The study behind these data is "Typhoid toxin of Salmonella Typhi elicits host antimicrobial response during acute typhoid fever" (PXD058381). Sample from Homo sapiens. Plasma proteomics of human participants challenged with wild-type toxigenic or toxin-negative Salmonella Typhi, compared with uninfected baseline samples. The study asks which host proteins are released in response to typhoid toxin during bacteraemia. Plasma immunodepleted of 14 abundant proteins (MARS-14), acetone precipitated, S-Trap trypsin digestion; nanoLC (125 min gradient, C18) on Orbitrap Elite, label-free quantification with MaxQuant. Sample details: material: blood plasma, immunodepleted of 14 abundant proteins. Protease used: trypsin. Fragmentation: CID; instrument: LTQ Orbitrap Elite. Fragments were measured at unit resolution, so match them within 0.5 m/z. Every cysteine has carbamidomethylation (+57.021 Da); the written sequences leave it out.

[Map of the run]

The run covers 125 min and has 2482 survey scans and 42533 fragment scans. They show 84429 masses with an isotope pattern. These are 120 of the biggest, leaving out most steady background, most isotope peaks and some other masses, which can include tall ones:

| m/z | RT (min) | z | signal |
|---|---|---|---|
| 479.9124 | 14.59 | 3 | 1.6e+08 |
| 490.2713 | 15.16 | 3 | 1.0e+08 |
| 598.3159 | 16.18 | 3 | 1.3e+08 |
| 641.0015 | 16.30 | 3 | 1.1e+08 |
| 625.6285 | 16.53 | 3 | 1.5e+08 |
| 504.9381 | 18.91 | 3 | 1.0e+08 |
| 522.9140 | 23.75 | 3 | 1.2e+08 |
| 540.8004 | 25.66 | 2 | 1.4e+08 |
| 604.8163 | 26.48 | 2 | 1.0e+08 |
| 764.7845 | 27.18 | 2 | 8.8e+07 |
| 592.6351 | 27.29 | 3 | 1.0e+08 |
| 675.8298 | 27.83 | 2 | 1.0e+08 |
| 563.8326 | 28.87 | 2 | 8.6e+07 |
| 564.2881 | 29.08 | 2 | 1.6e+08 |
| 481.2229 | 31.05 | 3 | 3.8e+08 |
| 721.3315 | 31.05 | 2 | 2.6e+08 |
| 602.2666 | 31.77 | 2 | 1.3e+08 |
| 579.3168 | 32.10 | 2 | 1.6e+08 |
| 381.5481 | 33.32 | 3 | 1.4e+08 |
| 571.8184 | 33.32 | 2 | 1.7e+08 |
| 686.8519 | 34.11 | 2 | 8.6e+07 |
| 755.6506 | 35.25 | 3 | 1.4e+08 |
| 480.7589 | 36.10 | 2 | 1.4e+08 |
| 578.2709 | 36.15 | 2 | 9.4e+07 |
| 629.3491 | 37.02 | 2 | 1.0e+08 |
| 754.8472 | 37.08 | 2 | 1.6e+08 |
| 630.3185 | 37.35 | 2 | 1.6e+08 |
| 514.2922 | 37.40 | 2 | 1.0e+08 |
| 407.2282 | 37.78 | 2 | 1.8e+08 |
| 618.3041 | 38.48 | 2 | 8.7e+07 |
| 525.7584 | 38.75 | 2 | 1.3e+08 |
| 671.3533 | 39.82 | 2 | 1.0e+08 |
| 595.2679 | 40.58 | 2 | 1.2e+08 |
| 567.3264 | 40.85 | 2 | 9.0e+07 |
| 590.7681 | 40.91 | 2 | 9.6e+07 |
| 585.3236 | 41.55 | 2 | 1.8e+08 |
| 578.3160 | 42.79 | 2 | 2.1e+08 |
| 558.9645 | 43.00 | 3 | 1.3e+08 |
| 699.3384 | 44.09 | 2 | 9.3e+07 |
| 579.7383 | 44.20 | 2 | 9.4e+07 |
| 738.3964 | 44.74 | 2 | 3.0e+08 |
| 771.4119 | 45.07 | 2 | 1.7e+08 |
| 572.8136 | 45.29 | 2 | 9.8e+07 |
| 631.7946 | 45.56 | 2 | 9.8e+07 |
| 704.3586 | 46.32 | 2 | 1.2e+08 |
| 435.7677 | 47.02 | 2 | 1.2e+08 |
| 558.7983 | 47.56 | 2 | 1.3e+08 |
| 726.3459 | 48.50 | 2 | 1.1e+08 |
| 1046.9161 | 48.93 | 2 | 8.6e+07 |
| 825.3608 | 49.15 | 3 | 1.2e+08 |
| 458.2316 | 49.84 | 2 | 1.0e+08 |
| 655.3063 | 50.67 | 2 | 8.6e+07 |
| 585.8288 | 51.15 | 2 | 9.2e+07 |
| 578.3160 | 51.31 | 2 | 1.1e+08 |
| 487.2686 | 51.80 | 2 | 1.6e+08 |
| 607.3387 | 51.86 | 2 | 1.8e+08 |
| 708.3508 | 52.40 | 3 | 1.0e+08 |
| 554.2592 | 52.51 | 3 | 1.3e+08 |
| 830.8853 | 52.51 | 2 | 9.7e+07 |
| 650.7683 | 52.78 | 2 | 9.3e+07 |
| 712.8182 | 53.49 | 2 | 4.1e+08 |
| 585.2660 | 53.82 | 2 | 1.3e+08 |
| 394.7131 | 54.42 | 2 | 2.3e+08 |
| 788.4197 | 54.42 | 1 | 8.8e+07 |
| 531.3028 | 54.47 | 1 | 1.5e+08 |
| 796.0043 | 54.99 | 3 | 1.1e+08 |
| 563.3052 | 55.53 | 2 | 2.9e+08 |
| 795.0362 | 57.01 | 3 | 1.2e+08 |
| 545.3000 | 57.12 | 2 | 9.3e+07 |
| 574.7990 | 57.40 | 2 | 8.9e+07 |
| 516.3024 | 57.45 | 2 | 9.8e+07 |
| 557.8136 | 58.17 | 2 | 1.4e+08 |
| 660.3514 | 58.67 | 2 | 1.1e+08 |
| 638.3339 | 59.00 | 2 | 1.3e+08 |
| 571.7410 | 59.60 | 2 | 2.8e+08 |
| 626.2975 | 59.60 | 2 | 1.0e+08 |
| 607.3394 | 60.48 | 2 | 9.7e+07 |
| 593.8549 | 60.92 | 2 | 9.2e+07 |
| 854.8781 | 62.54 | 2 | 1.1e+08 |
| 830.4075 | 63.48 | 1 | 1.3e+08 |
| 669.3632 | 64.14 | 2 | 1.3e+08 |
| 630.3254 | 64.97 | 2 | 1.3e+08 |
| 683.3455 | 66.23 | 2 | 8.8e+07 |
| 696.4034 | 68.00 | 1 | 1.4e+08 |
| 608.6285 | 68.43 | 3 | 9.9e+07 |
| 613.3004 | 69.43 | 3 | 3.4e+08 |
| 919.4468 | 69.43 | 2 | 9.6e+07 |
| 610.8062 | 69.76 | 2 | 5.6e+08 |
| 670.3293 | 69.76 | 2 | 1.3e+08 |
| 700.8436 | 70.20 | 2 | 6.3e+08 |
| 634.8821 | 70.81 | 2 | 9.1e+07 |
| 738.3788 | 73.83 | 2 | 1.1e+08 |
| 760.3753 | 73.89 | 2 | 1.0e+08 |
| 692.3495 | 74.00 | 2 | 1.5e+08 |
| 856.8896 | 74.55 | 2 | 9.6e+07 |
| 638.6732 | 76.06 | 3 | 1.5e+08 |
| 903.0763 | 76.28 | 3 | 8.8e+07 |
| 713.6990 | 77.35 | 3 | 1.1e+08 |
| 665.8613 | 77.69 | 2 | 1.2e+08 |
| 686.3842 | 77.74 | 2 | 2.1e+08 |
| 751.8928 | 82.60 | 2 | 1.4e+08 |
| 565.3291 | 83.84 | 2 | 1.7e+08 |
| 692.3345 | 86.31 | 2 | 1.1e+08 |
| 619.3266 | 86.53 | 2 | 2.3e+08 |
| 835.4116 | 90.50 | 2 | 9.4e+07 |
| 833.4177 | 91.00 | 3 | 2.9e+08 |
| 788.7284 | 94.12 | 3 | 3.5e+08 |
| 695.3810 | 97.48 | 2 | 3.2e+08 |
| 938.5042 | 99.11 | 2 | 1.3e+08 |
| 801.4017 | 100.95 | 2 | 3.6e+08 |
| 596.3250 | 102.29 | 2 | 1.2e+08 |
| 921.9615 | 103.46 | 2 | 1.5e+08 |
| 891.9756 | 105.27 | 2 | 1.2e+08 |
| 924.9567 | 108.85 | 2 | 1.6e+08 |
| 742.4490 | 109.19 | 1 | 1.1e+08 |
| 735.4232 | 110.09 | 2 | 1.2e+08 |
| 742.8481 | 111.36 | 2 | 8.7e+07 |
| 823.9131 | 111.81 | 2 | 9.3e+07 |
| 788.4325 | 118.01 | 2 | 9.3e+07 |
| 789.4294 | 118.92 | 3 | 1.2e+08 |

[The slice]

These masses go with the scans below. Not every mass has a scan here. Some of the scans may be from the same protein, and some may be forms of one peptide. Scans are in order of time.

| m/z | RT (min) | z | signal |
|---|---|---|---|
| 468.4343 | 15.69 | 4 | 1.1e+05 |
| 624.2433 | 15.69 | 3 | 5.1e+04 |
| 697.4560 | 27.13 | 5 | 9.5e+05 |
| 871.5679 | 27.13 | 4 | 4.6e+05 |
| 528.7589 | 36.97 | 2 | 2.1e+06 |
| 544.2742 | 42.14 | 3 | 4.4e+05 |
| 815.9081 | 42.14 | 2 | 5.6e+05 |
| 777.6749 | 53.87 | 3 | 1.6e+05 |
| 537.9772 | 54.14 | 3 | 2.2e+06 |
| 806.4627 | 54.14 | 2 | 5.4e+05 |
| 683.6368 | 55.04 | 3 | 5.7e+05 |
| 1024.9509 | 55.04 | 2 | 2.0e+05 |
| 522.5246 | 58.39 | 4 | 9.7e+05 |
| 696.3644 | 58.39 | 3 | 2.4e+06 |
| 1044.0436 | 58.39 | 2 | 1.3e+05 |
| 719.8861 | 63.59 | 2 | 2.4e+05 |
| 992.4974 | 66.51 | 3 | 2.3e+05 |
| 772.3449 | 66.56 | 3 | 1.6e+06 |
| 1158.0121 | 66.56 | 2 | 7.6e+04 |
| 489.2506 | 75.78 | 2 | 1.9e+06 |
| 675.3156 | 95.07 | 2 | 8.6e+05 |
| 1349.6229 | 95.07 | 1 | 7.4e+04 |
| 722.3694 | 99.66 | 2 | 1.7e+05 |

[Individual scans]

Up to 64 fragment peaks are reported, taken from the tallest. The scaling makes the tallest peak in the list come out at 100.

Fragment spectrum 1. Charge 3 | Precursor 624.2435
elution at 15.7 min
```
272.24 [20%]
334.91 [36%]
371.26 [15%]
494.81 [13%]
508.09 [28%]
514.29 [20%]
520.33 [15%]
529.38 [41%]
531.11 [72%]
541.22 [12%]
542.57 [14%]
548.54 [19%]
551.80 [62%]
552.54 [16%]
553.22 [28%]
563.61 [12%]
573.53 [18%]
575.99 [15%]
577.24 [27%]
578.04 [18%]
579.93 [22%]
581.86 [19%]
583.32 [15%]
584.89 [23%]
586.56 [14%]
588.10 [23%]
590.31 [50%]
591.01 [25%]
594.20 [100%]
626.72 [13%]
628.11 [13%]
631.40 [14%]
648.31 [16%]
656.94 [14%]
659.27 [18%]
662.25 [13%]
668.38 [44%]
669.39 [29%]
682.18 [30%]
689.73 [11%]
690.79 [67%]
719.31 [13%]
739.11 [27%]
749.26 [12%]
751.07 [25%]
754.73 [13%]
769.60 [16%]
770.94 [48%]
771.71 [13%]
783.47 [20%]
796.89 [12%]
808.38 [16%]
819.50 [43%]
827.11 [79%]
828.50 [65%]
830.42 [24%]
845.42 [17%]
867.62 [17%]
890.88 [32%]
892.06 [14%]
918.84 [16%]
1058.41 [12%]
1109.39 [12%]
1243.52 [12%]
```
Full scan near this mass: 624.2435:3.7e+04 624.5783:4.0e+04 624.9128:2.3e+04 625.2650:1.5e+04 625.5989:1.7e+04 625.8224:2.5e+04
Best hit: TNDCHWCNDHCVPR [almost certain]
Protein: Attractin (ATRN, O75882)
Fragment annotation:
```
272.24 [20%] [y2]
334.91 [36%] [y5++]
371.26 [15%] [y3]
494.81 [13%] [?]
508.09 [28%] [?]
514.29 [20%] [y4-NH3 or y11+++]
520.33 [15%] [?]
529.38 [41%] [y8++]
531.11 [72%] [y4]
541.22 [12%] [?]
542.57 [14%] [?]
548.54 [19%] [?]
551.80 [62%] [?]
552.54 [16%] [?]
553.22 [28%] [?]
563.61 [12%] [?]
573.53 [18%] [?]
575.99 [15%] [?]
577.24 [27%] [?]
578.04 [18%] [?]
579.93 [22%] [?]
581.86 [19%] [?]
583.32 [15%] [?]
584.89 [23%] [?]
586.56 [14%] [?]
588.10 [23%] [?]
590.31 [50%] [?]
591.01 [25%] [?]
594.20 [100%] [?]
626.72 [13%] [?]
628.11 [13%] [b5]
631.40 [14%] [?]
648.31 [16%] [?]
656.94 [14%] [?]
659.27 [18%] [?]
662.25 [13%] [?]
668.38 [44%] [y5]
669.39 [29%] [?]
682.18 [30%] [?]
689.73 [11%] [?]
690.79 [67%] [y10++]
719.31 [13%] [?]
739.11 [27%] [?]
749.26 [12%] [?]
751.07 [25%] [b11++]
754.73 [13%] [?]
769.60 [16%] [?]
770.94 [48%] [y11++]
771.71 [13%] [?]
783.47 [20%] [y6]
796.89 [12%] [?]
808.38 [16%] [?]
819.50 [43%] [y12-H2O++]
827.11 [79%] [?]
828.50 [65%] [y12++]
830.42 [24%] [?]
845.42 [17%] [?]
867.62 [17%] [?]
890.88 [32%] [?]
892.06 [14%] [?]
918.84 [16%] [?]
1058.41 [12%] [?]
1109.39 [12%] [?]
1243.52 [12%] [y9]
```

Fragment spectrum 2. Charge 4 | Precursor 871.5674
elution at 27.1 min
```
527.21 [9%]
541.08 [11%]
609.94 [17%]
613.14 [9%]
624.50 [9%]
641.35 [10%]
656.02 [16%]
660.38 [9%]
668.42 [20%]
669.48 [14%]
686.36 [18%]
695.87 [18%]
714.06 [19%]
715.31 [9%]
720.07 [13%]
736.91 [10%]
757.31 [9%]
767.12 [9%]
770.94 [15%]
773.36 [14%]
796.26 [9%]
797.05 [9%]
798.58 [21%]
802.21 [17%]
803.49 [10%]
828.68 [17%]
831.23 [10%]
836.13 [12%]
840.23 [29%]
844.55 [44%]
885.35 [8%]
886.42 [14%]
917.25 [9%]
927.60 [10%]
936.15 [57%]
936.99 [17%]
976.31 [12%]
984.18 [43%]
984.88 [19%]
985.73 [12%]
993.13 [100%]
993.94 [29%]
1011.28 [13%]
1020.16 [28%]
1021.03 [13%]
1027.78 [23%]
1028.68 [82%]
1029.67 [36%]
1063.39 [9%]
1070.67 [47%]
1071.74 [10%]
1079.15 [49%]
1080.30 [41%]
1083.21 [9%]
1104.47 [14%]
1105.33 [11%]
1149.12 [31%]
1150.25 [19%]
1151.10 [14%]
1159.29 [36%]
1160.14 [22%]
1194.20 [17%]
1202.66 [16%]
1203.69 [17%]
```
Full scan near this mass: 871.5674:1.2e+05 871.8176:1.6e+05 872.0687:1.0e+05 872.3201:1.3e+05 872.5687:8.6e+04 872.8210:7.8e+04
Best hit: CDQHTDCYSCTANTNDCHWCNDHCVPR [almost certain]
Protein: Attractin (ATRN, O75882)
Fragment annotation:
```
527.21 [9%] [?]
541.08 [11%] [b4]
609.94 [17%] [?]
613.14 [9%] [?]
624.50 [9%] [?]
641.35 [10%] [?]
656.02 [16%] [?]
660.38 [9%] [?]
668.42 [20%] [y5]
669.48 [14%] [?]
686.36 [18%] [?]
695.87 [18%] [?]
714.06 [19%] [?]
715.31 [9%] [?]
720.07 [13%] [?]
736.91 [10%] [?]
757.31 [9%] [b6]
767.12 [9%] [?]
770.94 [15%] [?]
773.36 [14%] [?]
796.26 [9%] [?]
797.05 [9%] [?]
798.58 [21%] [?]
802.21 [17%] [?]
803.49 [10%] [?]
828.68 [17%] [?]
831.23 [10%] [?]
836.13 [12%] [?]
840.23 [29%] [?]
844.55 [44%] [?]
885.35 [8%] [y13++]
886.42 [14%] [?]
917.25 [9%] [b7]
927.60 [10%] [?]
936.15 [57%] [y14++]
936.99 [17%] [?]
976.31 [12%] [?]
984.18 [43%] [?]
984.88 [19%] [?]
985.73 [12%] [?]
993.13 [100%] [y15++]
993.94 [29%] [?]
1011.28 [13%] [?]
1020.16 [28%] [?]
1021.03 [13%] [?]
1027.78 [23%] [?]
1028.68 [82%] [y16++]
1029.67 [36%] [?]
1063.39 [9%] [?]
1070.67 [47%] [?]
1071.74 [10%] [?]
1079.15 [49%] [y17++]
1080.30 [41%] [?]
1083.21 [9%] [?]
1104.47 [14%] [?]
1105.33 [11%] [?]
1149.12 [31%] [?]
1150.25 [19%] [?]
1151.10 [14%] [?]
1159.29 [36%] [y18++]
1160.14 [22%] [?]
1194.20 [17%] [?]
1202.66 [16%] [y19++]
1203.69 [17%] [?]
```

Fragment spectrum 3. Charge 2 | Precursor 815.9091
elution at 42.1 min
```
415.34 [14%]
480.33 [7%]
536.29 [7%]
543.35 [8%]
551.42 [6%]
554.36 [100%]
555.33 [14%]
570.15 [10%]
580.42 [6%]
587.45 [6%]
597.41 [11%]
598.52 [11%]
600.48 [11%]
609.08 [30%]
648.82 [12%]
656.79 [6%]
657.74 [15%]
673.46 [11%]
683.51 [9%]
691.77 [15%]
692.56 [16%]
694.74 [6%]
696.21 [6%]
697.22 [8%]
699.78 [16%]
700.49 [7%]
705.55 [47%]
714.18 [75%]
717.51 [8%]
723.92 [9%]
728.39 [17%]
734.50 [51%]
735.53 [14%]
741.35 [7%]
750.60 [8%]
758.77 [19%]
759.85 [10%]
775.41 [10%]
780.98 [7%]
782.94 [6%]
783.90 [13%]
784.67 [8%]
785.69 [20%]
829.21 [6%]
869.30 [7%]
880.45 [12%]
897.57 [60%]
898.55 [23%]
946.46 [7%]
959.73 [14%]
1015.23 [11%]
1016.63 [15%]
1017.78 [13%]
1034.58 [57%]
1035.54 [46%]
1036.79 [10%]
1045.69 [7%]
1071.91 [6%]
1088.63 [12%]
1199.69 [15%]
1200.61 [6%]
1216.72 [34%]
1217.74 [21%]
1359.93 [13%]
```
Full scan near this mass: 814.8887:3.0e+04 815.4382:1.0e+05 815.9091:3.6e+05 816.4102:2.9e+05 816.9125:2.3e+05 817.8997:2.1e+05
Best hit: DRPAR(cit)HPQEQPLW [highly likely]
Protein: Proline-rich protein 4 (PRR4, Q16378)
Fragment annotation:
```
415.34 [14%] [y3]
480.33 [7%] [b8++]
536.29 [7%] [?]
543.35 [8%] [y4]
551.42 [6%] [?]
554.36 [100%] [?]
555.33 [14%] [?]
570.15 [10%] [?]
580.42 [6%] [b5-NH3]
587.45 [6%] [y9-H2O++]
597.41 [11%] [b5]
598.52 [11%] [?]
600.48 [11%] [?]
609.08 [30%] [b10++]
648.82 [12%] [?]
656.79 [6%] [?]
657.74 [15%] [?]
673.46 [11%] [?]
683.51 [9%] [?]
691.77 [15%] [?]
692.56 [16%] [?]
694.74 [6%] [?]
696.21 [6%] [?]
697.22 [8%] [?]
699.78 [16%] [?]
700.49 [7%] [?]
705.55 [47%] [?]
714.18 [75%] [b12++]
717.51 [8%] [b6-NH3]
723.92 [9%] [?]
728.39 [17%] [?]
734.50 [51%] [b6]
735.53 [14%] [b6 isotope]
741.35 [7%] [?]
750.60 [8%] [?]
758.77 [19%] [y12++]
759.85 [10%] [?]
775.41 [10%] [?]
780.98 [7%] [?]
782.94 [6%] [?]
783.90 [13%] [?]
784.67 [8%] [?]
785.69 [20%] [?]
829.21 [6%] [?]
869.30 [7%] [?]
880.45 [12%] [?]
897.57 [60%] [y7]
898.55 [23%] [y7 isotope]
946.46 [7%] [?]
959.73 [14%] [b8]
1015.23 [11%] [?]
1016.63 [15%] [y8-H2O]
1017.78 [13%] [?]
1034.58 [57%] [y8]
1035.54 [46%] [y8 isotope]
1036.79 [10%] [?]
1045.69 [7%] [?]
1071.91 [6%] [?]
1088.63 [12%] [b9]
1199.69 [15%] [b10-NH3]
1200.61 [6%] [b10-NH3 isotope]
1216.72 [34%] [b10]
1217.74 [21%] [b10 isotope]
1359.93 [13%] [y11]
```

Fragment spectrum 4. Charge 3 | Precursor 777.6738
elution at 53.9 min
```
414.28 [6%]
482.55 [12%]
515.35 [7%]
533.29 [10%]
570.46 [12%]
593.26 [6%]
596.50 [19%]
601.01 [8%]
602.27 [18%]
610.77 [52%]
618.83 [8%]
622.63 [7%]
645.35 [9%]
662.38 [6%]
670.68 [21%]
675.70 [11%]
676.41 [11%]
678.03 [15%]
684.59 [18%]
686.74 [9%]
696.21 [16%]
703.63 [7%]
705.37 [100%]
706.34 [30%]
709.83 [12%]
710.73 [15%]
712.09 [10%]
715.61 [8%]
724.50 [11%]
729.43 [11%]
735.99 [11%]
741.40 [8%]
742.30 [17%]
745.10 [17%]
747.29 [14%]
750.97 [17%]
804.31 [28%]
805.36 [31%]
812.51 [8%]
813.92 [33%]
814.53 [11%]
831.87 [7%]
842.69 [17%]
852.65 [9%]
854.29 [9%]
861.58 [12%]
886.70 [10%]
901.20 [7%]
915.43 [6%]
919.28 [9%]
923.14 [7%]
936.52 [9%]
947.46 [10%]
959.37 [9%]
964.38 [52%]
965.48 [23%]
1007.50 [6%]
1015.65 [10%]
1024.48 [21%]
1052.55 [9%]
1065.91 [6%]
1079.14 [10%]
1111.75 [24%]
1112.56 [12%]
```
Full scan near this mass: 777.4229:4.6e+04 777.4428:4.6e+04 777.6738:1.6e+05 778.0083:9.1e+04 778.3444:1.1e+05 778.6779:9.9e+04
Best hit: QRPEVFSDNM(ox)FCVGDETQR [almost certain]
Protein: Complement C1r subcomponent-like protein (C1RL, Q9NZP8)
Fragment annotation:
```
414.28 [6%] [?]
482.55 [12%] [?]
515.35 [7%] [y4-H2O]
533.29 [10%] [y4]
570.46 [12%] [?]
593.26 [6%] [b5-NH3]
596.50 [19%] [?]
601.01 [8%] [?]
602.27 [18%] [?]
610.77 [52%] [b10++]
618.83 [8%] [?]
622.63 [7%] [?]
645.35 [9%] [?]
662.38 [6%] [?]
670.68 [21%] [?]
675.70 [11%] [?]
676.41 [11%] [?]
678.03 [15%] [?]
684.59 [18%] [b11++]
686.74 [9%] [y11++]
696.21 [16%] [?]
703.63 [7%] [?]
705.37 [100%] [y6]
706.34 [30%] [y6 isotope]
709.83 [12%] [?]
710.73 [15%] [?]
712.09 [10%] [?]
715.61 [8%] [?]
724.50 [11%] [?]
729.43 [11%] [?]
735.99 [11%] [?]
741.40 [8%] [?]
742.30 [17%] [?]
745.10 [17%] [?]
747.29 [14%] [?]
750.97 [17%] [?]
804.31 [28%] [y7]
805.36 [31%] [?]
812.51 [8%] [?]
813.92 [33%] [b13++]
814.53 [11%] [?]
831.87 [7%] [?]
842.69 [17%] [b14++]
852.65 [9%] [?]
854.29 [9%] [?]
861.58 [12%] [y14++]
886.70 [10%] [?]
901.20 [7%] [?]
915.43 [6%] [?]
919.28 [9%] [?]
923.14 [7%] [?]
936.52 [9%] [?]
947.46 [10%] [y8-NH3]
959.37 [9%] [b8]
964.38 [52%] [y8]
965.48 [23%] [y8 isotope]
1007.50 [6%] [?]
1015.65 [10%] [?]
1024.48 [21%] [?]
1052.55 [9%] [?]
1065.91 [6%] [?]
1079.14 [10%] [b18++]
1111.75 [24%] [?]
1112.56 [12%] [?]
```

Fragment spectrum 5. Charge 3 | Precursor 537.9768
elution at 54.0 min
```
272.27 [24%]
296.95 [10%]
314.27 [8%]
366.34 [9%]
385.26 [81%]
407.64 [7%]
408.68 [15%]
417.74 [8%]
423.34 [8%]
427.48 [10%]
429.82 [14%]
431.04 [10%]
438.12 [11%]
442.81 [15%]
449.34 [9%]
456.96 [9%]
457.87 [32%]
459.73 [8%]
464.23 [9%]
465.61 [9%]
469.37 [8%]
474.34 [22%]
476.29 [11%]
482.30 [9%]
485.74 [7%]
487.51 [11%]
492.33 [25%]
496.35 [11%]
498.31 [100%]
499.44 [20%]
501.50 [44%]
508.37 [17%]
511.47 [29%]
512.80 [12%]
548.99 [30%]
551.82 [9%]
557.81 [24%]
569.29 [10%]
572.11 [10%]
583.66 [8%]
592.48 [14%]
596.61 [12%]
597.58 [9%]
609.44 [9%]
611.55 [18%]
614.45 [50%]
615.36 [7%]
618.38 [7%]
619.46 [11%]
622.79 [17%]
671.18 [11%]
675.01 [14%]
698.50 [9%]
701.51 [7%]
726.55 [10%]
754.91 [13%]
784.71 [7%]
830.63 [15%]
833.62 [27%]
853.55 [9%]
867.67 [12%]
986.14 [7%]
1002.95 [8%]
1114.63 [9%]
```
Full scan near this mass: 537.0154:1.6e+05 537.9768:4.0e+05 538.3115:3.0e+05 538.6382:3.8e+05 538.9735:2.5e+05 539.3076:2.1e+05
Best hit: AAGARGLSTESILIPR [highly likely]
Protein: Lipocalin-1 (LCN1, P31025) (or a close relative)
Fragment annotation:
```
272.27 [24%] [y2]
296.95 [10%] [?]
314.27 [8%] [?]
366.34 [9%] [?]
385.26 [81%] [y3]
407.64 [7%] [?]
408.68 [15%] [?]
417.74 [8%] [?]
423.34 [8%] [?]
427.48 [10%] [?]
429.82 [14%] [?]
431.04 [10%] [?]
438.12 [11%] [?]
442.81 [15%] [?]
449.34 [9%] [?]
456.96 [9%] [?]
457.87 [32%] [b10++]
459.73 [8%] [?]
464.23 [9%] [?]
465.61 [9%] [?]
469.37 [8%] [?]
474.34 [22%] [?]
476.29 [11%] [?]
482.30 [9%] [?]
485.74 [7%] [?]
487.51 [11%] [?]
492.33 [25%] [?]
496.35 [11%] [?]
498.31 [100%] [y4]
499.44 [20%] [y4 isotope]
501.50 [44%] [b11++]
508.37 [17%] [y9++]
511.47 [29%] [?]
512.80 [12%] [?]
548.99 [30%] [b12-H2O++]
551.82 [9%] [?]
557.81 [24%] [b12++]
569.29 [10%] [?]
572.11 [10%] [?]
583.66 [8%] [?]
592.48 [14%] [?]
596.61 [12%] [?]
597.58 [9%] [?]
609.44 [9%] [?]
611.55 [18%] [y5]
614.45 [50%] [b13++]
615.36 [7%] [?]
618.38 [7%] [?]
619.46 [11%] [?]
622.79 [17%] [?]
671.18 [11%] [b14++]
675.01 [14%] [?]
698.50 [9%] [y6]
701.51 [7%] [?]
726.55 [10%] [?]
754.91 [13%] [?]
784.71 [7%] [?]
830.63 [15%] [?]
833.62 [27%] [?]
853.55 [9%] [?]
867.67 [12%] [?]
986.14 [7%] [?]
1002.95 [8%] [?]
1114.63 [9%] [b12]
```

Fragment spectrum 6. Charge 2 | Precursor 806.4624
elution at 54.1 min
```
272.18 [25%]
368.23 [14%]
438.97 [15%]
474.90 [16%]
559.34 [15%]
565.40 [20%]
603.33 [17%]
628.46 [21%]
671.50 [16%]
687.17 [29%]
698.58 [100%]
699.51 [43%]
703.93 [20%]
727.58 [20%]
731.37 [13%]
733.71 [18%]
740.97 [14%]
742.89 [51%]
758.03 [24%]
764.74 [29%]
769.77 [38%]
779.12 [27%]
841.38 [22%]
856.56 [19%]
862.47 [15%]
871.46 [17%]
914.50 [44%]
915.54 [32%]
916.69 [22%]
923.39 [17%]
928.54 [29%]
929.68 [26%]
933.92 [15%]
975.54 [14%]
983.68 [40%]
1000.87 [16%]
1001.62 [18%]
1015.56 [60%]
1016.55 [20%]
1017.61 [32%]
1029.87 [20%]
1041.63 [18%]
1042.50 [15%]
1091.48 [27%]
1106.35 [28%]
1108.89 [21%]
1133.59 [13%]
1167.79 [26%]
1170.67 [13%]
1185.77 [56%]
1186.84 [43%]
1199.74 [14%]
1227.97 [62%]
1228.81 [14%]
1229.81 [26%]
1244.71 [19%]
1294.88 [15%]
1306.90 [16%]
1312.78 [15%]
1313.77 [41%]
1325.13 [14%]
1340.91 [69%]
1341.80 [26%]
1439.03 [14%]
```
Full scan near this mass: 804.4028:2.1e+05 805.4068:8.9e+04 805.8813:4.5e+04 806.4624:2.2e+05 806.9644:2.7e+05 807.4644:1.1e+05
Best hit: AAGARGLSTESILIPR [almost certain]
Protein: Lipocalin-1 (LCN1, P31025) (or a close relative)
Fragment annotation:
```
272.18 [25%] [y2]
368.23 [14%] [y3-NH3]
438.97 [15%] [?]
474.90 [16%] [?]
559.34 [15%] [?]
565.40 [20%] [?]
603.33 [17%] [?]
628.46 [21%] [?]
671.50 [16%] [?]
687.17 [29%] [?]
698.58 [100%] [y6]
699.51 [43%] [y6 isotope]
703.93 [20%] [?]
727.58 [20%] [?]
731.37 [13%] [?]
733.71 [18%] [?]
740.97 [14%] [?]
742.89 [51%] [?]
758.03 [24%] [?]
764.74 [29%] [?]
769.77 [38%] [?]
779.12 [27%] [?]
841.38 [22%] [?]
856.56 [19%] [?]
862.47 [15%] [?]
871.46 [17%] [?]
914.50 [44%] [b10]
915.54 [32%] [b10 isotope]
916.69 [22%] [?]
923.39 [17%] [?]
928.54 [29%] [y8]
929.68 [26%] [?]
933.92 [15%] [?]
975.54 [14%] [?]
983.68 [40%] [?]
1000.87 [16%] [?]
1001.62 [18%] [b11]
1015.56 [60%] [y9]
1016.55 [20%] [y9 isotope]
1017.61 [32%] [?]
1029.87 [20%] [?]
1041.63 [18%] [?]
1042.50 [15%] [?]
1091.48 [27%] [?]
1106.35 [28%] [?]
1108.89 [21%] [?]
1133.59 [13%] [?]
1167.79 [26%] [y11-H2O]
1170.67 [13%] [?]
1185.77 [56%] [y11]
1186.84 [43%] [y11 isotope]
1199.74 [14%] [?]
1227.97 [62%] [?]
1228.81 [14%] [?]
1229.81 [26%] [?]
1244.71 [19%] [?]
1294.88 [15%] [?]
1306.90 [16%] [?]
1312.78 [15%] [?]
1313.77 [41%] [?]
1325.13 [14%] [?]
1340.91 [69%] [b14]
1341.80 [26%] [?]
1439.03 [14%] [?]
```

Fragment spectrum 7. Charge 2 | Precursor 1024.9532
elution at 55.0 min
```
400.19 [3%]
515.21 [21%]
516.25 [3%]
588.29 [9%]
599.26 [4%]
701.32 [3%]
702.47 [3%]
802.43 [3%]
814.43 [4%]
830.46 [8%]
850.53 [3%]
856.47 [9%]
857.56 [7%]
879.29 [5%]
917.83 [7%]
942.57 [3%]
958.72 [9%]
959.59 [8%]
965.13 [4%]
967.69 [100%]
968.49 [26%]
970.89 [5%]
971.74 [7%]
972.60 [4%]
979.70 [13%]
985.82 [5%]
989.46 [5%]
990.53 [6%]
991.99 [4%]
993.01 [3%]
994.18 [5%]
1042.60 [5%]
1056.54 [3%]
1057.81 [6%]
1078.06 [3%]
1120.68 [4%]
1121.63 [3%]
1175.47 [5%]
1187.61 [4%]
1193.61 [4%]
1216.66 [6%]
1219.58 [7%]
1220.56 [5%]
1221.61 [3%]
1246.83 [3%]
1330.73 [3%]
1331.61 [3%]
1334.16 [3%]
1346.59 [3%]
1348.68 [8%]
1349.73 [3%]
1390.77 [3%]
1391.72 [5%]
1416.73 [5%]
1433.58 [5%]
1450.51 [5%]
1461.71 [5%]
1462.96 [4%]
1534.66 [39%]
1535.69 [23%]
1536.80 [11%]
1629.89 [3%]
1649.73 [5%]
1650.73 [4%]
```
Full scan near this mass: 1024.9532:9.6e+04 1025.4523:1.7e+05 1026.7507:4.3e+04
Best hit: DRQDGEEVLQCMPVCGR [almost certain]
Protein: Complement C1r subcomponent-like protein (C1RL, Q9NZP8)
Fragment annotation:
```
400.19 [3%] [b3]
515.21 [21%] [b4]
516.25 [3%] [b4 isotope]
588.29 [9%] [y5]
599.26 [4%] [?]
701.32 [3%] [?]
702.47 [3%] [?]
802.43 [3%] [a7]
814.43 [4%] [?]
830.46 [8%] [b7]
850.53 [3%] [?]
856.47 [9%] [?]
857.56 [7%] [?]
879.29 [5%] [y7]
917.83 [7%] [?]
942.57 [3%] [?]
958.72 [9%] [y16-H2O++]
959.59 [8%] [?]
965.13 [4%] [?]
967.69 [100%] [y16++]
968.49 [26%] [?]
970.89 [5%] [?]
971.74 [7%] [?]
972.60 [4%] [?]
979.70 [13%] [?]
985.82 [5%] [?]
989.46 [5%] [y8-H2O]
990.53 [6%] [?]
991.99 [4%] [?]
993.01 [3%] [?]
994.18 [5%] [?]
1042.60 [5%] [b9]
1056.54 [3%] [?]
1057.81 [6%] [?]
1078.06 [3%] [?]
1120.68 [4%] [?]
1121.63 [3%] [?]
1175.47 [5%] [?]
1187.61 [4%] [?]
1193.61 [4%] [?]
1216.66 [6%] [?]
1219.58 [7%] [y10]
1220.56 [5%] [y10 isotope]
1221.61 [3%] [?]
1246.83 [3%] [?]
1330.73 [3%] [?]
1331.61 [3%] [y11-NH3]
1334.16 [3%] [?]
1346.59 [3%] [?]
1348.68 [8%] [y11]
1349.73 [3%] [y11 isotope]
1390.77 [3%] [?]
1391.72 [5%] [?]
1416.73 [5%] [?]
1433.58 [5%] [a12]
1450.51 [5%] [?]
1461.71 [5%] [b12]
1462.96 [4%] [?]
1534.66 [39%] [y13]
1535.69 [23%] [y13 isotope]
1536.80 [11%] [?]
1629.89 [3%] [?]
1649.73 [5%] [y14]
1650.73 [4%] [y14 isotope]
```

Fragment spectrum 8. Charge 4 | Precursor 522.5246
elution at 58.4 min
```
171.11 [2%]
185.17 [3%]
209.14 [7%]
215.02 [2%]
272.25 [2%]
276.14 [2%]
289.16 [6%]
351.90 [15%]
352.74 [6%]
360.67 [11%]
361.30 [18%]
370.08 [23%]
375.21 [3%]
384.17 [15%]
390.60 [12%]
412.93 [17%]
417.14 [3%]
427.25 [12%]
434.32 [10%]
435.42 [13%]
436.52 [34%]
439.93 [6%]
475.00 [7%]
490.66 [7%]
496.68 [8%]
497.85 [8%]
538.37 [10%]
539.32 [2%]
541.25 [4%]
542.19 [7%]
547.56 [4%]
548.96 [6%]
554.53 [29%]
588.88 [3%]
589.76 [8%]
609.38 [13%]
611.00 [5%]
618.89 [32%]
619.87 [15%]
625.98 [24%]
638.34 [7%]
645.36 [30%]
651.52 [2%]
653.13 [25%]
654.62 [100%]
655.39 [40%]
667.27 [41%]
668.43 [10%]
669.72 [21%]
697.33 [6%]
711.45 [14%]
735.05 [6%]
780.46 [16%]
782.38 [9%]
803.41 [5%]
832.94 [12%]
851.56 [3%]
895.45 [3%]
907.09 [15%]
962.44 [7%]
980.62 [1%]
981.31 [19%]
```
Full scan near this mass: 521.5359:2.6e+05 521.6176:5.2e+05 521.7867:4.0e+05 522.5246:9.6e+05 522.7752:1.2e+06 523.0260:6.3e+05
Best hit: LVGRDPKNNLEALEDFEK [almost certain]
Protein: Lipocalin-1 (LCN1, P31025)
Fragment annotation:
```
171.11 [2%] [?]
185.17 [3%] [a2]
209.14 [7%] [?]
215.02 [2%] [?]
272.25 [2%] [?]
276.14 [2%] [y2]
289.16 [6%] [?]
351.90 [15%] [?]
352.74 [6%] [?]
360.67 [11%] [?]
361.30 [18%] [?]
370.08 [23%] [b10+++]
375.21 [3%] [?]
384.17 [15%] [b7++]
390.60 [12%] [y6++]
412.93 [17%] [?]
417.14 [3%] [?]
427.25 [12%] [?]
434.32 [10%] [?]
435.42 [13%] [?]
436.52 [34%] [b12+++]
439.93 [6%] [?]
475.00 [7%] [?]
490.66 [7%] [?]
496.68 [8%] [?]
497.85 [8%] [b9++]
538.37 [10%] [y4]
539.32 [2%] [y4 isotope]
541.25 [4%] [b5]
542.19 [7%] [?]
547.56 [4%] [y9++]
548.96 [6%] [?]
554.53 [29%] [b10++]
588.88 [3%] [?]
589.76 [8%] [?]
609.38 [13%] [?]
611.00 [5%] [?]
618.89 [32%] [b11++]
619.87 [15%] [?]
625.98 [24%] [y16+++]
638.34 [7%] [b6]
645.36 [30%] [b12-H2O++]
651.52 [2%] [?]
653.13 [25%] [?]
654.62 [100%] [b12++]
655.39 [40%] [?]
667.27 [41%] [y5]
668.43 [10%] [y5 isotope]
669.72 [21%] [?]
697.33 [6%] [?]
711.45 [14%] [?]
735.05 [6%] [?]
780.46 [16%] [y6]
782.38 [9%] [?]
803.41 [5%] [?]
832.94 [12%] [b15++]
851.56 [3%] [y7]
895.45 [3%] [?]
907.09 [15%] [?]
962.44 [7%] [?]
980.62 [1%] [y8]
981.31 [19%] [?]
```

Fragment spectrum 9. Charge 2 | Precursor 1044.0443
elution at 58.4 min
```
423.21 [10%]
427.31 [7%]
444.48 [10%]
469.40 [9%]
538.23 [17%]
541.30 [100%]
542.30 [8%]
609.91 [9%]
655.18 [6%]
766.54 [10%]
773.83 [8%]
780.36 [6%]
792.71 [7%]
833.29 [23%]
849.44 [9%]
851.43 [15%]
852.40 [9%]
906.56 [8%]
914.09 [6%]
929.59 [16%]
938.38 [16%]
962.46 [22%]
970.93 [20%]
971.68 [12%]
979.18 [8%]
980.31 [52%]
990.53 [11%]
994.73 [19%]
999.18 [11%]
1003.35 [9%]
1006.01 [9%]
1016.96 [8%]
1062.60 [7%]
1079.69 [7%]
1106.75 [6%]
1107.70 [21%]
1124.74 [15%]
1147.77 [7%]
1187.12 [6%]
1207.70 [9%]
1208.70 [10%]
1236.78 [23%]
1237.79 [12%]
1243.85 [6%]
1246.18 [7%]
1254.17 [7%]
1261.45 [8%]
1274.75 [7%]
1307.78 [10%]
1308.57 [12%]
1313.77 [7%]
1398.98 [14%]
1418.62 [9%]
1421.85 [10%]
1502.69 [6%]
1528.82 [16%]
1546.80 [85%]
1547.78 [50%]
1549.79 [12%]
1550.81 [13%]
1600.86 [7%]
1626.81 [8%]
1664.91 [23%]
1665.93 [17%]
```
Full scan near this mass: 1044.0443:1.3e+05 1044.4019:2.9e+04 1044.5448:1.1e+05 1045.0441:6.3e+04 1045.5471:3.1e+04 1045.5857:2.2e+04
Same neutral mass as scan 8, in a different charge state and at about the same time. Recurring here: scan 8's b5, y4, y6, y7 and y8.
Best hit: LVGRDPKNNLEALEDFEK [almost certain]
Protein: Lipocalin-1 (LCN1, P31025)
Fragment annotation:
```
423.21 [10%] [y3]
427.31 [7%] [?]
444.48 [10%] [?]
469.40 [9%] [?]
538.23 [17%] [y4]
541.30 [100%] [b5]
542.30 [8%] [b5 isotope]
609.91 [9%] [?]
655.18 [6%] [?]
766.54 [10%] [b7]
773.83 [8%] [y13++]
780.36 [6%] [y6]
792.71 [7%] [?]
833.29 [23%] [?]
849.44 [9%] [?]
851.43 [15%] [y7]
852.40 [9%] [y7 isotope]
906.56 [8%] [b16++]
914.09 [6%] [?]
929.59 [16%] [?]
938.38 [16%] [?]
962.46 [22%] [y8-H2O]
970.93 [20%] [?]
971.68 [12%] [?]
979.18 [8%] [?]
980.31 [52%] [y8]
990.53 [11%] [?]
994.73 [19%] [?]
999.18 [11%] [?]
1003.35 [9%] [?]
1006.01 [9%] [?]
1016.96 [8%] [?]
1062.60 [7%] [?]
1079.69 [7%] [a10]
1106.75 [6%] [?]
1107.70 [21%] [b10]
1124.74 [15%] [?]
1147.77 [7%] [?]
1187.12 [6%] [?]
1207.70 [9%] [y10]
1208.70 [10%] [a11]
1236.78 [23%] [b11]
1237.79 [12%] [b11 isotope]
1243.85 [6%] [?]
1246.18 [7%] [?]
1254.17 [7%] [?]
1261.45 [8%] [?]
1274.75 [7%] [?]
1307.78 [10%] [b12]
1308.57 [12%] [?]
1313.77 [7%] [?]
1398.98 [14%] [?]
1418.62 [9%] [?]
1421.85 [10%] [?]
1502.69 [6%] [?]
1528.82 [16%] [y13-H2O]
1546.80 [85%] [y13]
1547.78 [50%] [y13 isotope]
1549.79 [12%] [b14]
1550.81 [13%] [b14 isotope]
1600.86 [7%] [?]
1626.81 [8%] [?]
1664.91 [23%] [b15]
1665.93 [17%] [b15 isotope]
```

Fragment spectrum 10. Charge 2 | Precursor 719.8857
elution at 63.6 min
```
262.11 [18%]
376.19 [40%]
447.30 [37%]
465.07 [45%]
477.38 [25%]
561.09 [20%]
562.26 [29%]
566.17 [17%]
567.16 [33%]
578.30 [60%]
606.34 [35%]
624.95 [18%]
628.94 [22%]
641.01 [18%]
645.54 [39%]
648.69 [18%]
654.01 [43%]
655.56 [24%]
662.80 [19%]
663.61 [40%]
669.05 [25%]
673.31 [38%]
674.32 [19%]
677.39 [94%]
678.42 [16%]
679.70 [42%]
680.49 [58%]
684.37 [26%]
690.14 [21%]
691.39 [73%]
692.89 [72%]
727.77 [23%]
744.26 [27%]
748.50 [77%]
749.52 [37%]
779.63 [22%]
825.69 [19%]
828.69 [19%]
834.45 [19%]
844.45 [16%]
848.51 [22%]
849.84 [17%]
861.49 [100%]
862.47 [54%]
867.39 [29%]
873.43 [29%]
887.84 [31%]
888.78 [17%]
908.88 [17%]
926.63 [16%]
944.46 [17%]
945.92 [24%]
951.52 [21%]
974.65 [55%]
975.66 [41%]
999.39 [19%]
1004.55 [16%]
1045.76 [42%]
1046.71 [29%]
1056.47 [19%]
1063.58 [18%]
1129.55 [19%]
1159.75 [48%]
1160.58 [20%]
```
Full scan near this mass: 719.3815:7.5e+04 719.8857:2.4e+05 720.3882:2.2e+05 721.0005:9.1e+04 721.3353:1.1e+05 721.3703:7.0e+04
Best hit: (fo)-NHNALLASLTTQK [highly likely]
Protein: Attractin (ATRN, O75882)
Fragment annotation:
```
262.11 [18%] [b2-H2O]
376.19 [40%] [y3]
447.30 [37%] [b4-H2O]
465.07 [45%] [b4]
477.38 [25%] [y4]
561.09 [20%] [?]
562.26 [29%] [?]
566.17 [17%] [?]
567.16 [33%] [?]
578.30 [60%] [b5]
606.34 [35%] [?]
624.95 [18%] [?]
628.94 [22%] [?]
641.01 [18%] [?]
645.54 [39%] [?]
648.69 [18%] [?]
654.01 [43%] [?]
655.56 [24%] [?]
662.80 [19%] [?]
663.61 [40%] [?]
669.05 [25%] [?]
673.31 [38%] [?]
674.32 [19%] [?]
677.39 [94%] [y6]
678.42 [16%] [y6 isotope]
679.70 [42%] [?]
680.49 [58%] [?]
684.37 [26%] [?]
690.14 [21%] [?]
691.39 [73%] [b6]
692.89 [72%] [?]
727.77 [23%] [?]
744.26 [27%] [b7-H2O]
748.50 [77%] [y7]
749.52 [37%] [y7 isotope]
779.63 [22%] [?]
825.69 [19%] [?]
828.69 [19%] [?]
834.45 [19%] [?]
844.45 [16%] [y8-NH3]
848.51 [22%] [?]
849.84 [17%] [?]
861.49 [100%] [y8]
862.47 [54%] [y8 isotope]
867.39 [29%] [?]
873.43 [29%] [?]
887.84 [31%] [?]
888.78 [17%] [?]
908.88 [17%] [?]
926.63 [16%] [?]
944.46 [17%] [b9-H2O]
945.92 [24%] [?]
951.52 [21%] [?]
974.65 [55%] [y9]
975.66 [41%] [y9 isotope]
999.39 [19%] [?]
1004.55 [16%] [?]
1045.76 [42%] [y10]
1046.71 [29%] [y10 isotope]
1056.47 [19%] [?]
1063.58 [18%] [b10]
1129.55 [19%] [?]
1159.75 [48%] [y11]
1160.58 [20%] [y11 isotope]
```

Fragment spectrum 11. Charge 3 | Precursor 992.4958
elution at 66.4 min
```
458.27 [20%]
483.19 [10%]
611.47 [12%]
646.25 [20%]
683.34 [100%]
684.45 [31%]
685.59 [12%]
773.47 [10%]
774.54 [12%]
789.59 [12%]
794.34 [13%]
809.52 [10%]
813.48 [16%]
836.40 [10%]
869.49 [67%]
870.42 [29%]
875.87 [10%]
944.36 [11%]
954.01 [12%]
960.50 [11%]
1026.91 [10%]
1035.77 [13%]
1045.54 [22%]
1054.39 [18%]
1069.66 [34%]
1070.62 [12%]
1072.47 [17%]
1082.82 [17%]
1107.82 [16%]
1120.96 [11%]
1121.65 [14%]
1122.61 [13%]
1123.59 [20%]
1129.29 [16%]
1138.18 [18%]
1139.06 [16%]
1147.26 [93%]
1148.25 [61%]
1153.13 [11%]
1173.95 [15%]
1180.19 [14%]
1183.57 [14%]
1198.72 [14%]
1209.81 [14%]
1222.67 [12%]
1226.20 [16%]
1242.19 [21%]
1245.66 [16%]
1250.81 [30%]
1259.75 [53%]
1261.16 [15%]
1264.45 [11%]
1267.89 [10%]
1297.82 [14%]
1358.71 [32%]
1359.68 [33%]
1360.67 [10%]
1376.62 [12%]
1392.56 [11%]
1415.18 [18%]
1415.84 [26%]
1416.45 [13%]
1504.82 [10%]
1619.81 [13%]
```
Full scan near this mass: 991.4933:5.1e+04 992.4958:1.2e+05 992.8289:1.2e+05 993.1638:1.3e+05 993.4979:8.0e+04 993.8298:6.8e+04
Best hit: KPQSAVYSTGSN(deam)GILLCEAEGEPQPTIK [highly likely]
Protein: Neural cell adhesion molecule L1-like protein (CHL1, O00533)
Fragment annotation:
```
458.27 [20%] [y4]
483.19 [10%] [?]
611.47 [12%] [b6 or b12++]
646.25 [20%] [?]
683.34 [100%] [y6]
684.45 [31%] [y6 isotope]
685.59 [12%] [?]
773.47 [10%] [?]
774.54 [12%] [b7]
789.59 [12%] [?]
794.34 [13%] [?]
809.52 [10%] [b16++]
813.48 [16%] [?]
836.40 [10%] [?]
869.49 [67%] [y8]
870.42 [29%] [y8 isotope]
875.87 [10%] [?]
944.36 [11%] [?]
954.01 [12%] [b18++]
960.50 [11%] [?]
1026.91 [10%] [?]
1035.77 [13%] [?]
1045.54 [22%] [?]
1054.39 [18%] [b20++]
1069.66 [34%] [y10]
1070.62 [12%] [y10 isotope]
1072.47 [17%] [?]
1082.82 [17%] [b21++]
1107.82 [16%] [?]
1120.96 [11%] [?]
1121.65 [14%] [?]
1122.61 [13%] [?]
1123.59 [20%] [?]
1129.29 [16%] [?]
1138.18 [18%] [b22-H2O++]
1139.06 [16%] [?]
1147.26 [93%] [b22++]
1148.25 [61%] [?]
1153.13 [11%] [?]
1173.95 [15%] [?]
1180.19 [14%] [?]
1183.57 [14%] [?]
1198.72 [14%] [y11]
1209.81 [14%] [?]
1222.67 [12%] [?]
1226.20 [16%] [?]
1242.19 [21%] [?]
1245.66 [16%] [?]
1250.81 [30%] [b24-H2O++]
1259.75 [53%] [b24++]
1261.16 [15%] [?]
1264.45 [11%] [?]
1267.89 [10%] [?]
1297.82 [14%] [?]
1358.71 [32%] [y12 or b26++]
1359.68 [33%] [?]
1360.67 [10%] [?]
1376.62 [12%] [?]
1392.56 [11%] [?]
1415.18 [18%] [b27++ or y27-H2O++]
1415.84 [26%] [?]
1416.45 [13%] [?]
1504.82 [10%] [b15]
1619.81 [13%] [?]
```

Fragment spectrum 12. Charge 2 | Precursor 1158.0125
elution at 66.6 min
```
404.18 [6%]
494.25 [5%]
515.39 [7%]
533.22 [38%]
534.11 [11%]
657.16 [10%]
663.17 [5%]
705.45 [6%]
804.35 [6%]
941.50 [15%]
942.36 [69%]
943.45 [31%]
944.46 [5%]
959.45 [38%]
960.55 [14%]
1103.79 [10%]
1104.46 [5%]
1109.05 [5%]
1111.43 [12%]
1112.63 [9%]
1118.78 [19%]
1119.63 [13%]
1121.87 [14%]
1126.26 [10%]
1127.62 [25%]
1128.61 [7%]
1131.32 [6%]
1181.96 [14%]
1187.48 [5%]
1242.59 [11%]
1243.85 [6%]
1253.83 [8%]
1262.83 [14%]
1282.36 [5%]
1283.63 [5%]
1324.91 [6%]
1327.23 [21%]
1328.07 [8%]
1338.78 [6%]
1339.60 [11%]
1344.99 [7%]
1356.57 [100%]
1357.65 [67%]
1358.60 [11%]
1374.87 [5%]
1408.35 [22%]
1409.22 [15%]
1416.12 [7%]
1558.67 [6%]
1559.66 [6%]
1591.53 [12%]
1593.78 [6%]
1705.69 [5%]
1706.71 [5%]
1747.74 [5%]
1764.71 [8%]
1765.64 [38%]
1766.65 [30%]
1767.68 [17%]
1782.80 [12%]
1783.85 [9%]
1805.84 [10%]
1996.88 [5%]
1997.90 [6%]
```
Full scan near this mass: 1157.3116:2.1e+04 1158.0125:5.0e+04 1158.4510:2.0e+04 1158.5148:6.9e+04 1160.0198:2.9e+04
Relative to scan 4, this peptide measures about 15.99 Da lighter. Recurring here: scan 4's b8, y4, y6 and y7.
Best hit: QRPEVFSDNMFCVGDETQR [almost certain]
Protein: Complement C1r subcomponent-like protein (C1RL, Q9NZP8)
Fragment annotation:
```
404.18 [6%] [y3]
494.25 [5%] [b4-NH3]
515.39 [7%] [y4-H2O]
533.22 [38%] [y4]
534.11 [11%] [y4 isotope]
657.16 [10%] [?]
663.17 [5%] [?]
705.45 [6%] [y6]
804.35 [6%] [y7]
941.50 [15%] [b8-H2O]
942.36 [69%] [b8-NH3]
943.45 [31%] [b8-NH3 isotope]
944.46 [5%] [?]
959.45 [38%] [b8]
960.55 [14%] [b8 isotope]
1103.79 [10%] [?]
1104.46 [5%] [?]
1109.05 [5%] [?]
1111.43 [12%] [y9]
1112.63 [9%] [y9 isotope]
1118.78 [19%] [?]
1119.63 [13%] [?]
1121.87 [14%] [?]
1126.26 [10%] [?]
1127.62 [25%] [?]
1128.61 [7%] [?]
1131.32 [6%] [?]
1181.96 [14%] [?]
1187.48 [5%] [b10-NH3]
1242.59 [11%] [y10]
1243.85 [6%] [?]
1253.83 [8%] [?]
1262.83 [14%] [?]
1282.36 [5%] [?]
1283.63 [5%] [?]
1324.91 [6%] [?]
1327.23 [21%] [?]
1328.07 [8%] [?]
1338.78 [6%] [?]
1339.60 [11%] [y11-NH3]
1344.99 [7%] [?]
1356.57 [100%] [y11]
1357.65 [67%] [y11 isotope]
1358.60 [11%] [?]
1374.87 [5%] [?]
1408.35 [22%] [?]
1409.22 [15%] [?]
1416.12 [7%] [?]
1558.67 [6%] [y13]
1559.66 [6%] [y13 isotope]
1591.53 [12%] [?]
1593.78 [6%] [b13-NH3]
1705.69 [5%] [y14]
1706.71 [5%] [y14 isotope]
1747.74 [5%] [?]
1764.71 [8%] [b15-H2O]
1765.64 [38%] [b15-NH3]
1766.65 [30%] [b15-NH3 isotope]
1767.68 [17%] [?]
1782.80 [12%] [b15]
1783.85 [9%] [b15 isotope]
1805.84 [10%] [?]
1996.88 [5%] [?]
1997.90 [6%] [?]
```

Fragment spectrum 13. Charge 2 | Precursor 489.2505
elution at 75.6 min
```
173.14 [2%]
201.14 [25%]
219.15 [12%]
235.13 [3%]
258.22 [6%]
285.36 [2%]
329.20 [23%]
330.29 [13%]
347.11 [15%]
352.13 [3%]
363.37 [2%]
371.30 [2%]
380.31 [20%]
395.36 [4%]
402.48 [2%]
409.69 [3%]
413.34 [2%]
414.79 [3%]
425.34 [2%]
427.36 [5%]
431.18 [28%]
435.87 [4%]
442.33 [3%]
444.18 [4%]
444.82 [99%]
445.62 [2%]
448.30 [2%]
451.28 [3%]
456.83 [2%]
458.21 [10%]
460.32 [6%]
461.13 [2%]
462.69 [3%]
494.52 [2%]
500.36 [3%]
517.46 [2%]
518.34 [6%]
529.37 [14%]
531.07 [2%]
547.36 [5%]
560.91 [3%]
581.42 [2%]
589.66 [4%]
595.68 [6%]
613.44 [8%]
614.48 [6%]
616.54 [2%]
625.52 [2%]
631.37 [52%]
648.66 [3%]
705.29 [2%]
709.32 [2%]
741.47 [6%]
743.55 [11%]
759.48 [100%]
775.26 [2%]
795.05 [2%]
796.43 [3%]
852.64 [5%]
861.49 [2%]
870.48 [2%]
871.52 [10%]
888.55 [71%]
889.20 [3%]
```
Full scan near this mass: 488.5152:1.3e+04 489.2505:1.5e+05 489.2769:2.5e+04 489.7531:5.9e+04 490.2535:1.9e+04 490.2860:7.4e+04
Best hit: FPSVSLQEA [almost certain]
Protein: Proline-rich protein 4 (PRR4, Q16378)
Fragment annotation:
```
173.14 [2%] [?]
201.14 [25%] [y2-H2O]
219.15 [12%] [y2]
235.13 [3%] [?]
258.22 [6%] [?]
285.36 [2%] [?]
329.20 [23%] [y3-H2O]
330.29 [13%] [?]
347.11 [15%] [y3]
352.13 [3%] [?]
363.37 [2%] [?]
371.30 [2%] [?]
380.31 [20%] [?]
395.36 [4%] [?]
402.48 [2%] [?]
409.69 [3%] [?]
413.34 [2%] [b4-H2O]
414.79 [3%] [?]
425.34 [2%] [?]
427.36 [5%] [?]
431.18 [28%] [b4]
435.87 [4%] [?]
442.33 [3%] [y4-H2O]
444.18 [4%] [?]
444.82 [99%] [?]
445.62 [2%] [?]
448.30 [2%] [?]
451.28 [3%] [?]
456.83 [2%] [?]
458.21 [10%] [?]
460.32 [6%] [y4]
461.13 [2%] [y4 isotope]
462.69 [3%] [?]
494.52 [2%] [?]
500.36 [3%] [b5-H2O]
517.46 [2%] [?]
518.34 [6%] [b5]
529.37 [14%] [y5-H2O]
531.07 [2%] [?]
547.36 [5%] [y5]
560.91 [3%] [?]
581.42 [2%] [?]
589.66 [4%] [?]
595.68 [6%] [?]
613.44 [8%] [b6-H2O]
614.48 [6%] [?]
616.54 [2%] [?]
625.52 [2%] [?]
631.37 [52%] [b6]
648.66 [3%] [?]
705.29 [2%] [?]
709.32 [2%] [?]
741.47 [6%] [b7-H2O]
743.55 [11%] [?]
759.48 [100%] [b7]
775.26 [2%] [?]
795.05 [2%] [?]
796.43 [3%] [?]
852.64 [5%] [?]
861.49 [2%] [?]
870.48 [2%] [b8-H2O]
871.52 [10%] [b8-NH3]
888.55 [71%] [b8]
889.20 [3%] [?]
```

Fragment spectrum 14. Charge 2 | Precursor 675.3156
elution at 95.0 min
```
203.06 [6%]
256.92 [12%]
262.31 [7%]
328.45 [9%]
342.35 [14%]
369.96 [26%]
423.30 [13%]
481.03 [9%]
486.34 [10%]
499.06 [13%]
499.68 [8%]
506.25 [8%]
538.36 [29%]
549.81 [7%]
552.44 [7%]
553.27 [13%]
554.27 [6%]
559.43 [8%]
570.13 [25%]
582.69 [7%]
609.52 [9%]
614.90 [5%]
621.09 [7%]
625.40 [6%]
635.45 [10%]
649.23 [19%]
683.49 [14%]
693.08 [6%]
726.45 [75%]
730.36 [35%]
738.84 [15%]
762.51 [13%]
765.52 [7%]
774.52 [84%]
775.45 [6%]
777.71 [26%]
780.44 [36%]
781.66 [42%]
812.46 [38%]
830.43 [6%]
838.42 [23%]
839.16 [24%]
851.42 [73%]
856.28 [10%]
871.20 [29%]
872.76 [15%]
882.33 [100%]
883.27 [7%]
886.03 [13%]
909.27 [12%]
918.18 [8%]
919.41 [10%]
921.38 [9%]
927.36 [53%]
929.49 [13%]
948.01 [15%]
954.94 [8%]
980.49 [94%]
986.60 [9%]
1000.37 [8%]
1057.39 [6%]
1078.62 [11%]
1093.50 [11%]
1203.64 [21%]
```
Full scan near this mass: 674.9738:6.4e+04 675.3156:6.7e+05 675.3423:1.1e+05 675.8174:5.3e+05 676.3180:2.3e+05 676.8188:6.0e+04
Compared with scan 8, the neutral mass is about 737.45 Da lighter. Shared peaks include that scan's y4, y6, y7 and y8.
Best hit: (fo)-NNLEALEDFEK [highly likely]
Protein: Lipocalin-1 (LCN1, P31025) (or a close relative)
Fragment annotation:
```
203.06 [6%] [?]
256.92 [12%] [b2]
262.31 [7%] [?]
328.45 [9%] [?]
342.35 [14%] [a3]
369.96 [26%] [?]
423.30 [13%] [y3]
481.03 [9%] [?]
486.34 [10%] [?]
499.06 [13%] [b4]
499.68 [8%] [?]
506.25 [8%] [?]
538.36 [29%] [y4]
549.81 [7%] [?]
552.44 [7%] [b5-H2O]
553.27 [13%] [b5-NH3]
554.27 [6%] [b5-NH3 isotope]
559.43 [8%] [?]
570.13 [25%] [b5]
582.69 [7%] [?]
609.52 [9%] [?]
614.90 [5%] [?]
621.09 [7%] [?]
625.40 [6%] [?]
635.45 [10%] [?]
649.23 [19%] [y5-H2O]
683.49 [14%] [b6]
693.08 [6%] [?]
726.45 [75%] [?]
730.36 [35%] [?]
738.84 [15%] [?]
762.51 [13%] [y6-H2O]
765.52 [7%] [?]
774.52 [84%] [?]
775.45 [6%] [?]
777.71 [26%] [?]
780.44 [36%] [y6]
781.66 [42%] [?]
812.46 [38%] [b7]
830.43 [6%] [?]
838.42 [23%] [?]
839.16 [24%] [?]
851.42 [73%] [y7]
856.28 [10%] [?]
871.20 [29%] [?]
872.76 [15%] [?]
882.33 [100%] [?]
883.27 [7%] [?]
886.03 [13%] [?]
909.27 [12%] [?]
918.18 [8%] [?]
919.41 [10%] [?]
921.38 [9%] [?]
927.36 [53%] [b8]
929.49 [13%] [?]
948.01 [15%] [?]
954.94 [8%] [?]
980.49 [94%] [y8]
986.60 [9%] [?]
1000.37 [8%] [?]
1057.39 [6%] [b9-NH3]
1078.62 [11%] [?]
1093.50 [11%] [y9]
1203.64 [21%] [b10]
```

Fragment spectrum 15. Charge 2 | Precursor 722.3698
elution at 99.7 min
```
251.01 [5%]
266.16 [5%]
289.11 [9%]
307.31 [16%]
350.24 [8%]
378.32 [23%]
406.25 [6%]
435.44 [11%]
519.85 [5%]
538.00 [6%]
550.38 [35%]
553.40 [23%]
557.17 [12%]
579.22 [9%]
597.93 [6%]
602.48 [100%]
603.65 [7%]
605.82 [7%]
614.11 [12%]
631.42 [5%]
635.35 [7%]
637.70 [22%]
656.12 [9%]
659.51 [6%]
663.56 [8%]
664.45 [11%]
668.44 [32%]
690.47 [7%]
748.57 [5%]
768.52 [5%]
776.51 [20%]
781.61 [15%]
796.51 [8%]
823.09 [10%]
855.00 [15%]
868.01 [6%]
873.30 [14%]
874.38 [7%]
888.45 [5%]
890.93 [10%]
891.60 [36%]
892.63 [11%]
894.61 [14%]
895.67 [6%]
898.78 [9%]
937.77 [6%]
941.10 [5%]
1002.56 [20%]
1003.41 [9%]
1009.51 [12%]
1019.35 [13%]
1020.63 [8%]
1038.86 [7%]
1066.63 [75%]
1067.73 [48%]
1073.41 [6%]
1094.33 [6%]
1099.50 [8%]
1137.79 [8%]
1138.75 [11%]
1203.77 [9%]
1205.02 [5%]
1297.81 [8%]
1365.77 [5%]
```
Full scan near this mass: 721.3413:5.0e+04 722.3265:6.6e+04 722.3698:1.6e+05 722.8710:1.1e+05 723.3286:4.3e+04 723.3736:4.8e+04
Best hit: (fo)-VLHGDLIDFVCK [highly likely]
Protein: Coagulation factor XIII B chain (F13B, P05160)
Fragment annotation:
```
251.01 [5%] [?]
266.16 [5%] [?]
289.11 [9%] [?]
307.31 [16%] [y2]
350.24 [8%] [a3]
378.32 [23%] [b3]
406.25 [6%] [y3]
435.44 [11%] [b4]
519.85 [5%] [b9++]
538.00 [6%] [?]
550.38 [35%] [b5]
553.40 [23%] [y4]
557.17 [12%] [?]
579.22 [9%] [?]
597.93 [6%] [?]
602.48 [100%] [y10++]
603.65 [7%] [?]
605.82 [7%] [?]
614.11 [12%] [?]
631.42 [5%] [?]
635.35 [7%] [?]
637.70 [22%] [?]
656.12 [9%] [?]
659.51 [6%] [?]
663.56 [8%] [b6]
664.45 [11%] [?]
668.44 [32%] [y5]
690.47 [7%] [?]
748.57 [5%] [a7]
768.52 [5%] [?]
776.51 [20%] [b7]
781.61 [15%] [y6]
796.51 [8%] [?]
823.09 [10%] [?]
855.00 [15%] [?]
868.01 [6%] [?]
873.30 [14%] [?]
874.38 [7%] [?]
888.45 [5%] [?]
890.93 [10%] [?]
891.60 [36%] [b8]
892.63 [11%] [b8 isotope]
894.61 [14%] [y7]
895.67 [6%] [y7 isotope]
898.78 [9%] [?]
937.77 [6%] [?]
941.10 [5%] [?]
1002.56 [20%] [?]
1003.41 [9%] [?]
1009.51 [12%] [y8]
1019.35 [13%] [?]
1020.63 [8%] [b9-H2O]
1038.86 [7%] [?]
1066.63 [75%] [y9]
1067.73 [48%] [y9 isotope]
1073.41 [6%] [?]
1094.33 [6%] [?]
1099.50 [8%] [?]
1137.79 [8%] [b10]
1138.75 [11%] [?]
1203.77 [9%] [y10]
1205.02 [5%] [?]
1297.81 [8%] [b11]
1365.77 [5%] [?]
```

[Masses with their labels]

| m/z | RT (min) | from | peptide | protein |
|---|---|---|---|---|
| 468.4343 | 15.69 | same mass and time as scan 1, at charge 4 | TNDCHWCNDHCVPR | ATRN |
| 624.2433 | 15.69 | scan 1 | TNDCHWCNDHCVPR | ATRN |
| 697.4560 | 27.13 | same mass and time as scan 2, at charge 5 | CDQHTDCYSCTANTNDCHWCNDHCVPR | ATRN |
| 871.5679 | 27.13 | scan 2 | CDQHTDCYSCTANTNDCHWCNDHCVPR | ATRN |
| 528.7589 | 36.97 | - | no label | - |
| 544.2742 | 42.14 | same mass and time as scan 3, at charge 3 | DRPAR(cit)HPQEQPLW | PRR4 |
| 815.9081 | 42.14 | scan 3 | DRPAR(cit)HPQEQPLW | PRR4 |
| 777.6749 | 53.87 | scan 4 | QRPEVFSDNM(ox)FCVGDETQR | C1RL |
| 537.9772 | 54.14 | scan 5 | AAGARGLSTESILIPR | LCN1 (or a close relative) |
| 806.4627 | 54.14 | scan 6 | AAGARGLSTESILIPR | LCN1 (or a close relative) |
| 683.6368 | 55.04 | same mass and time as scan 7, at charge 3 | DRQDGEEVLQCMPVCGR | C1RL |
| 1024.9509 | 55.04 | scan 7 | DRQDGEEVLQCMPVCGR | C1RL |
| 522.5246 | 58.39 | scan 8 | LVGRDPKNNLEALEDFEK | LCN1 |
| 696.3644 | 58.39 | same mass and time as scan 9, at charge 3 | LVGRDPKNNLEALEDFEK | LCN1 |
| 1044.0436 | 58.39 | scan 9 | LVGRDPKNNLEALEDFEK | LCN1 |
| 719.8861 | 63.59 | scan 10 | (fo)-NHNALLASLTTQK | ATRN |
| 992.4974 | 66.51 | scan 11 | KPQSAVYSTGSN(deam)GILLCEAEGEPQPTIK | CHL1 |
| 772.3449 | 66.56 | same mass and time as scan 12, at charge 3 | QRPEVFSDNMFCVGDETQR | C1RL |
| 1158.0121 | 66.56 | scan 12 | QRPEVFSDNMFCVGDETQR | C1RL |
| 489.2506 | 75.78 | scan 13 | FPSVSLQEA | PRR4 |
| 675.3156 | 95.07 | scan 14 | (fo)-NNLEALEDFEK | LCN1 (or a close relative) |
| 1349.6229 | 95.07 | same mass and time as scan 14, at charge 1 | (fo)-NNLEALEDFEK | LCN1 (or a close relative) |
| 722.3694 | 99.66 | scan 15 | (fo)-VLHGDLIDFVCK | F13B |

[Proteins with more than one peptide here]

- Scans 1, 2 and 10: 3 peptides of Attractin (ATRN, O75882). These scans cover residues 704-730 and 818-830 of its 1429 residues.
- Scans 3 and 13: 2 peptides of Proline-rich protein 4 (PRR4, Q16378). These scans cover residues 107-115 and 122-134 of its 134 residues.
- Scans 4, 7 and 12: 2 peptides of Complement C1r subcomponent-like protein (C1RL, Q9NZP8). These scans cover residues 218-234 and 410-428 of its 487 residues.
- Scans 5, 6, 8, 9 and 14: 3 peptides of Lipocalin-1 (LCN1, P31025). These scans cover residues 133-166 of its 176 residues. 2 of the peptides could also come from a close relative.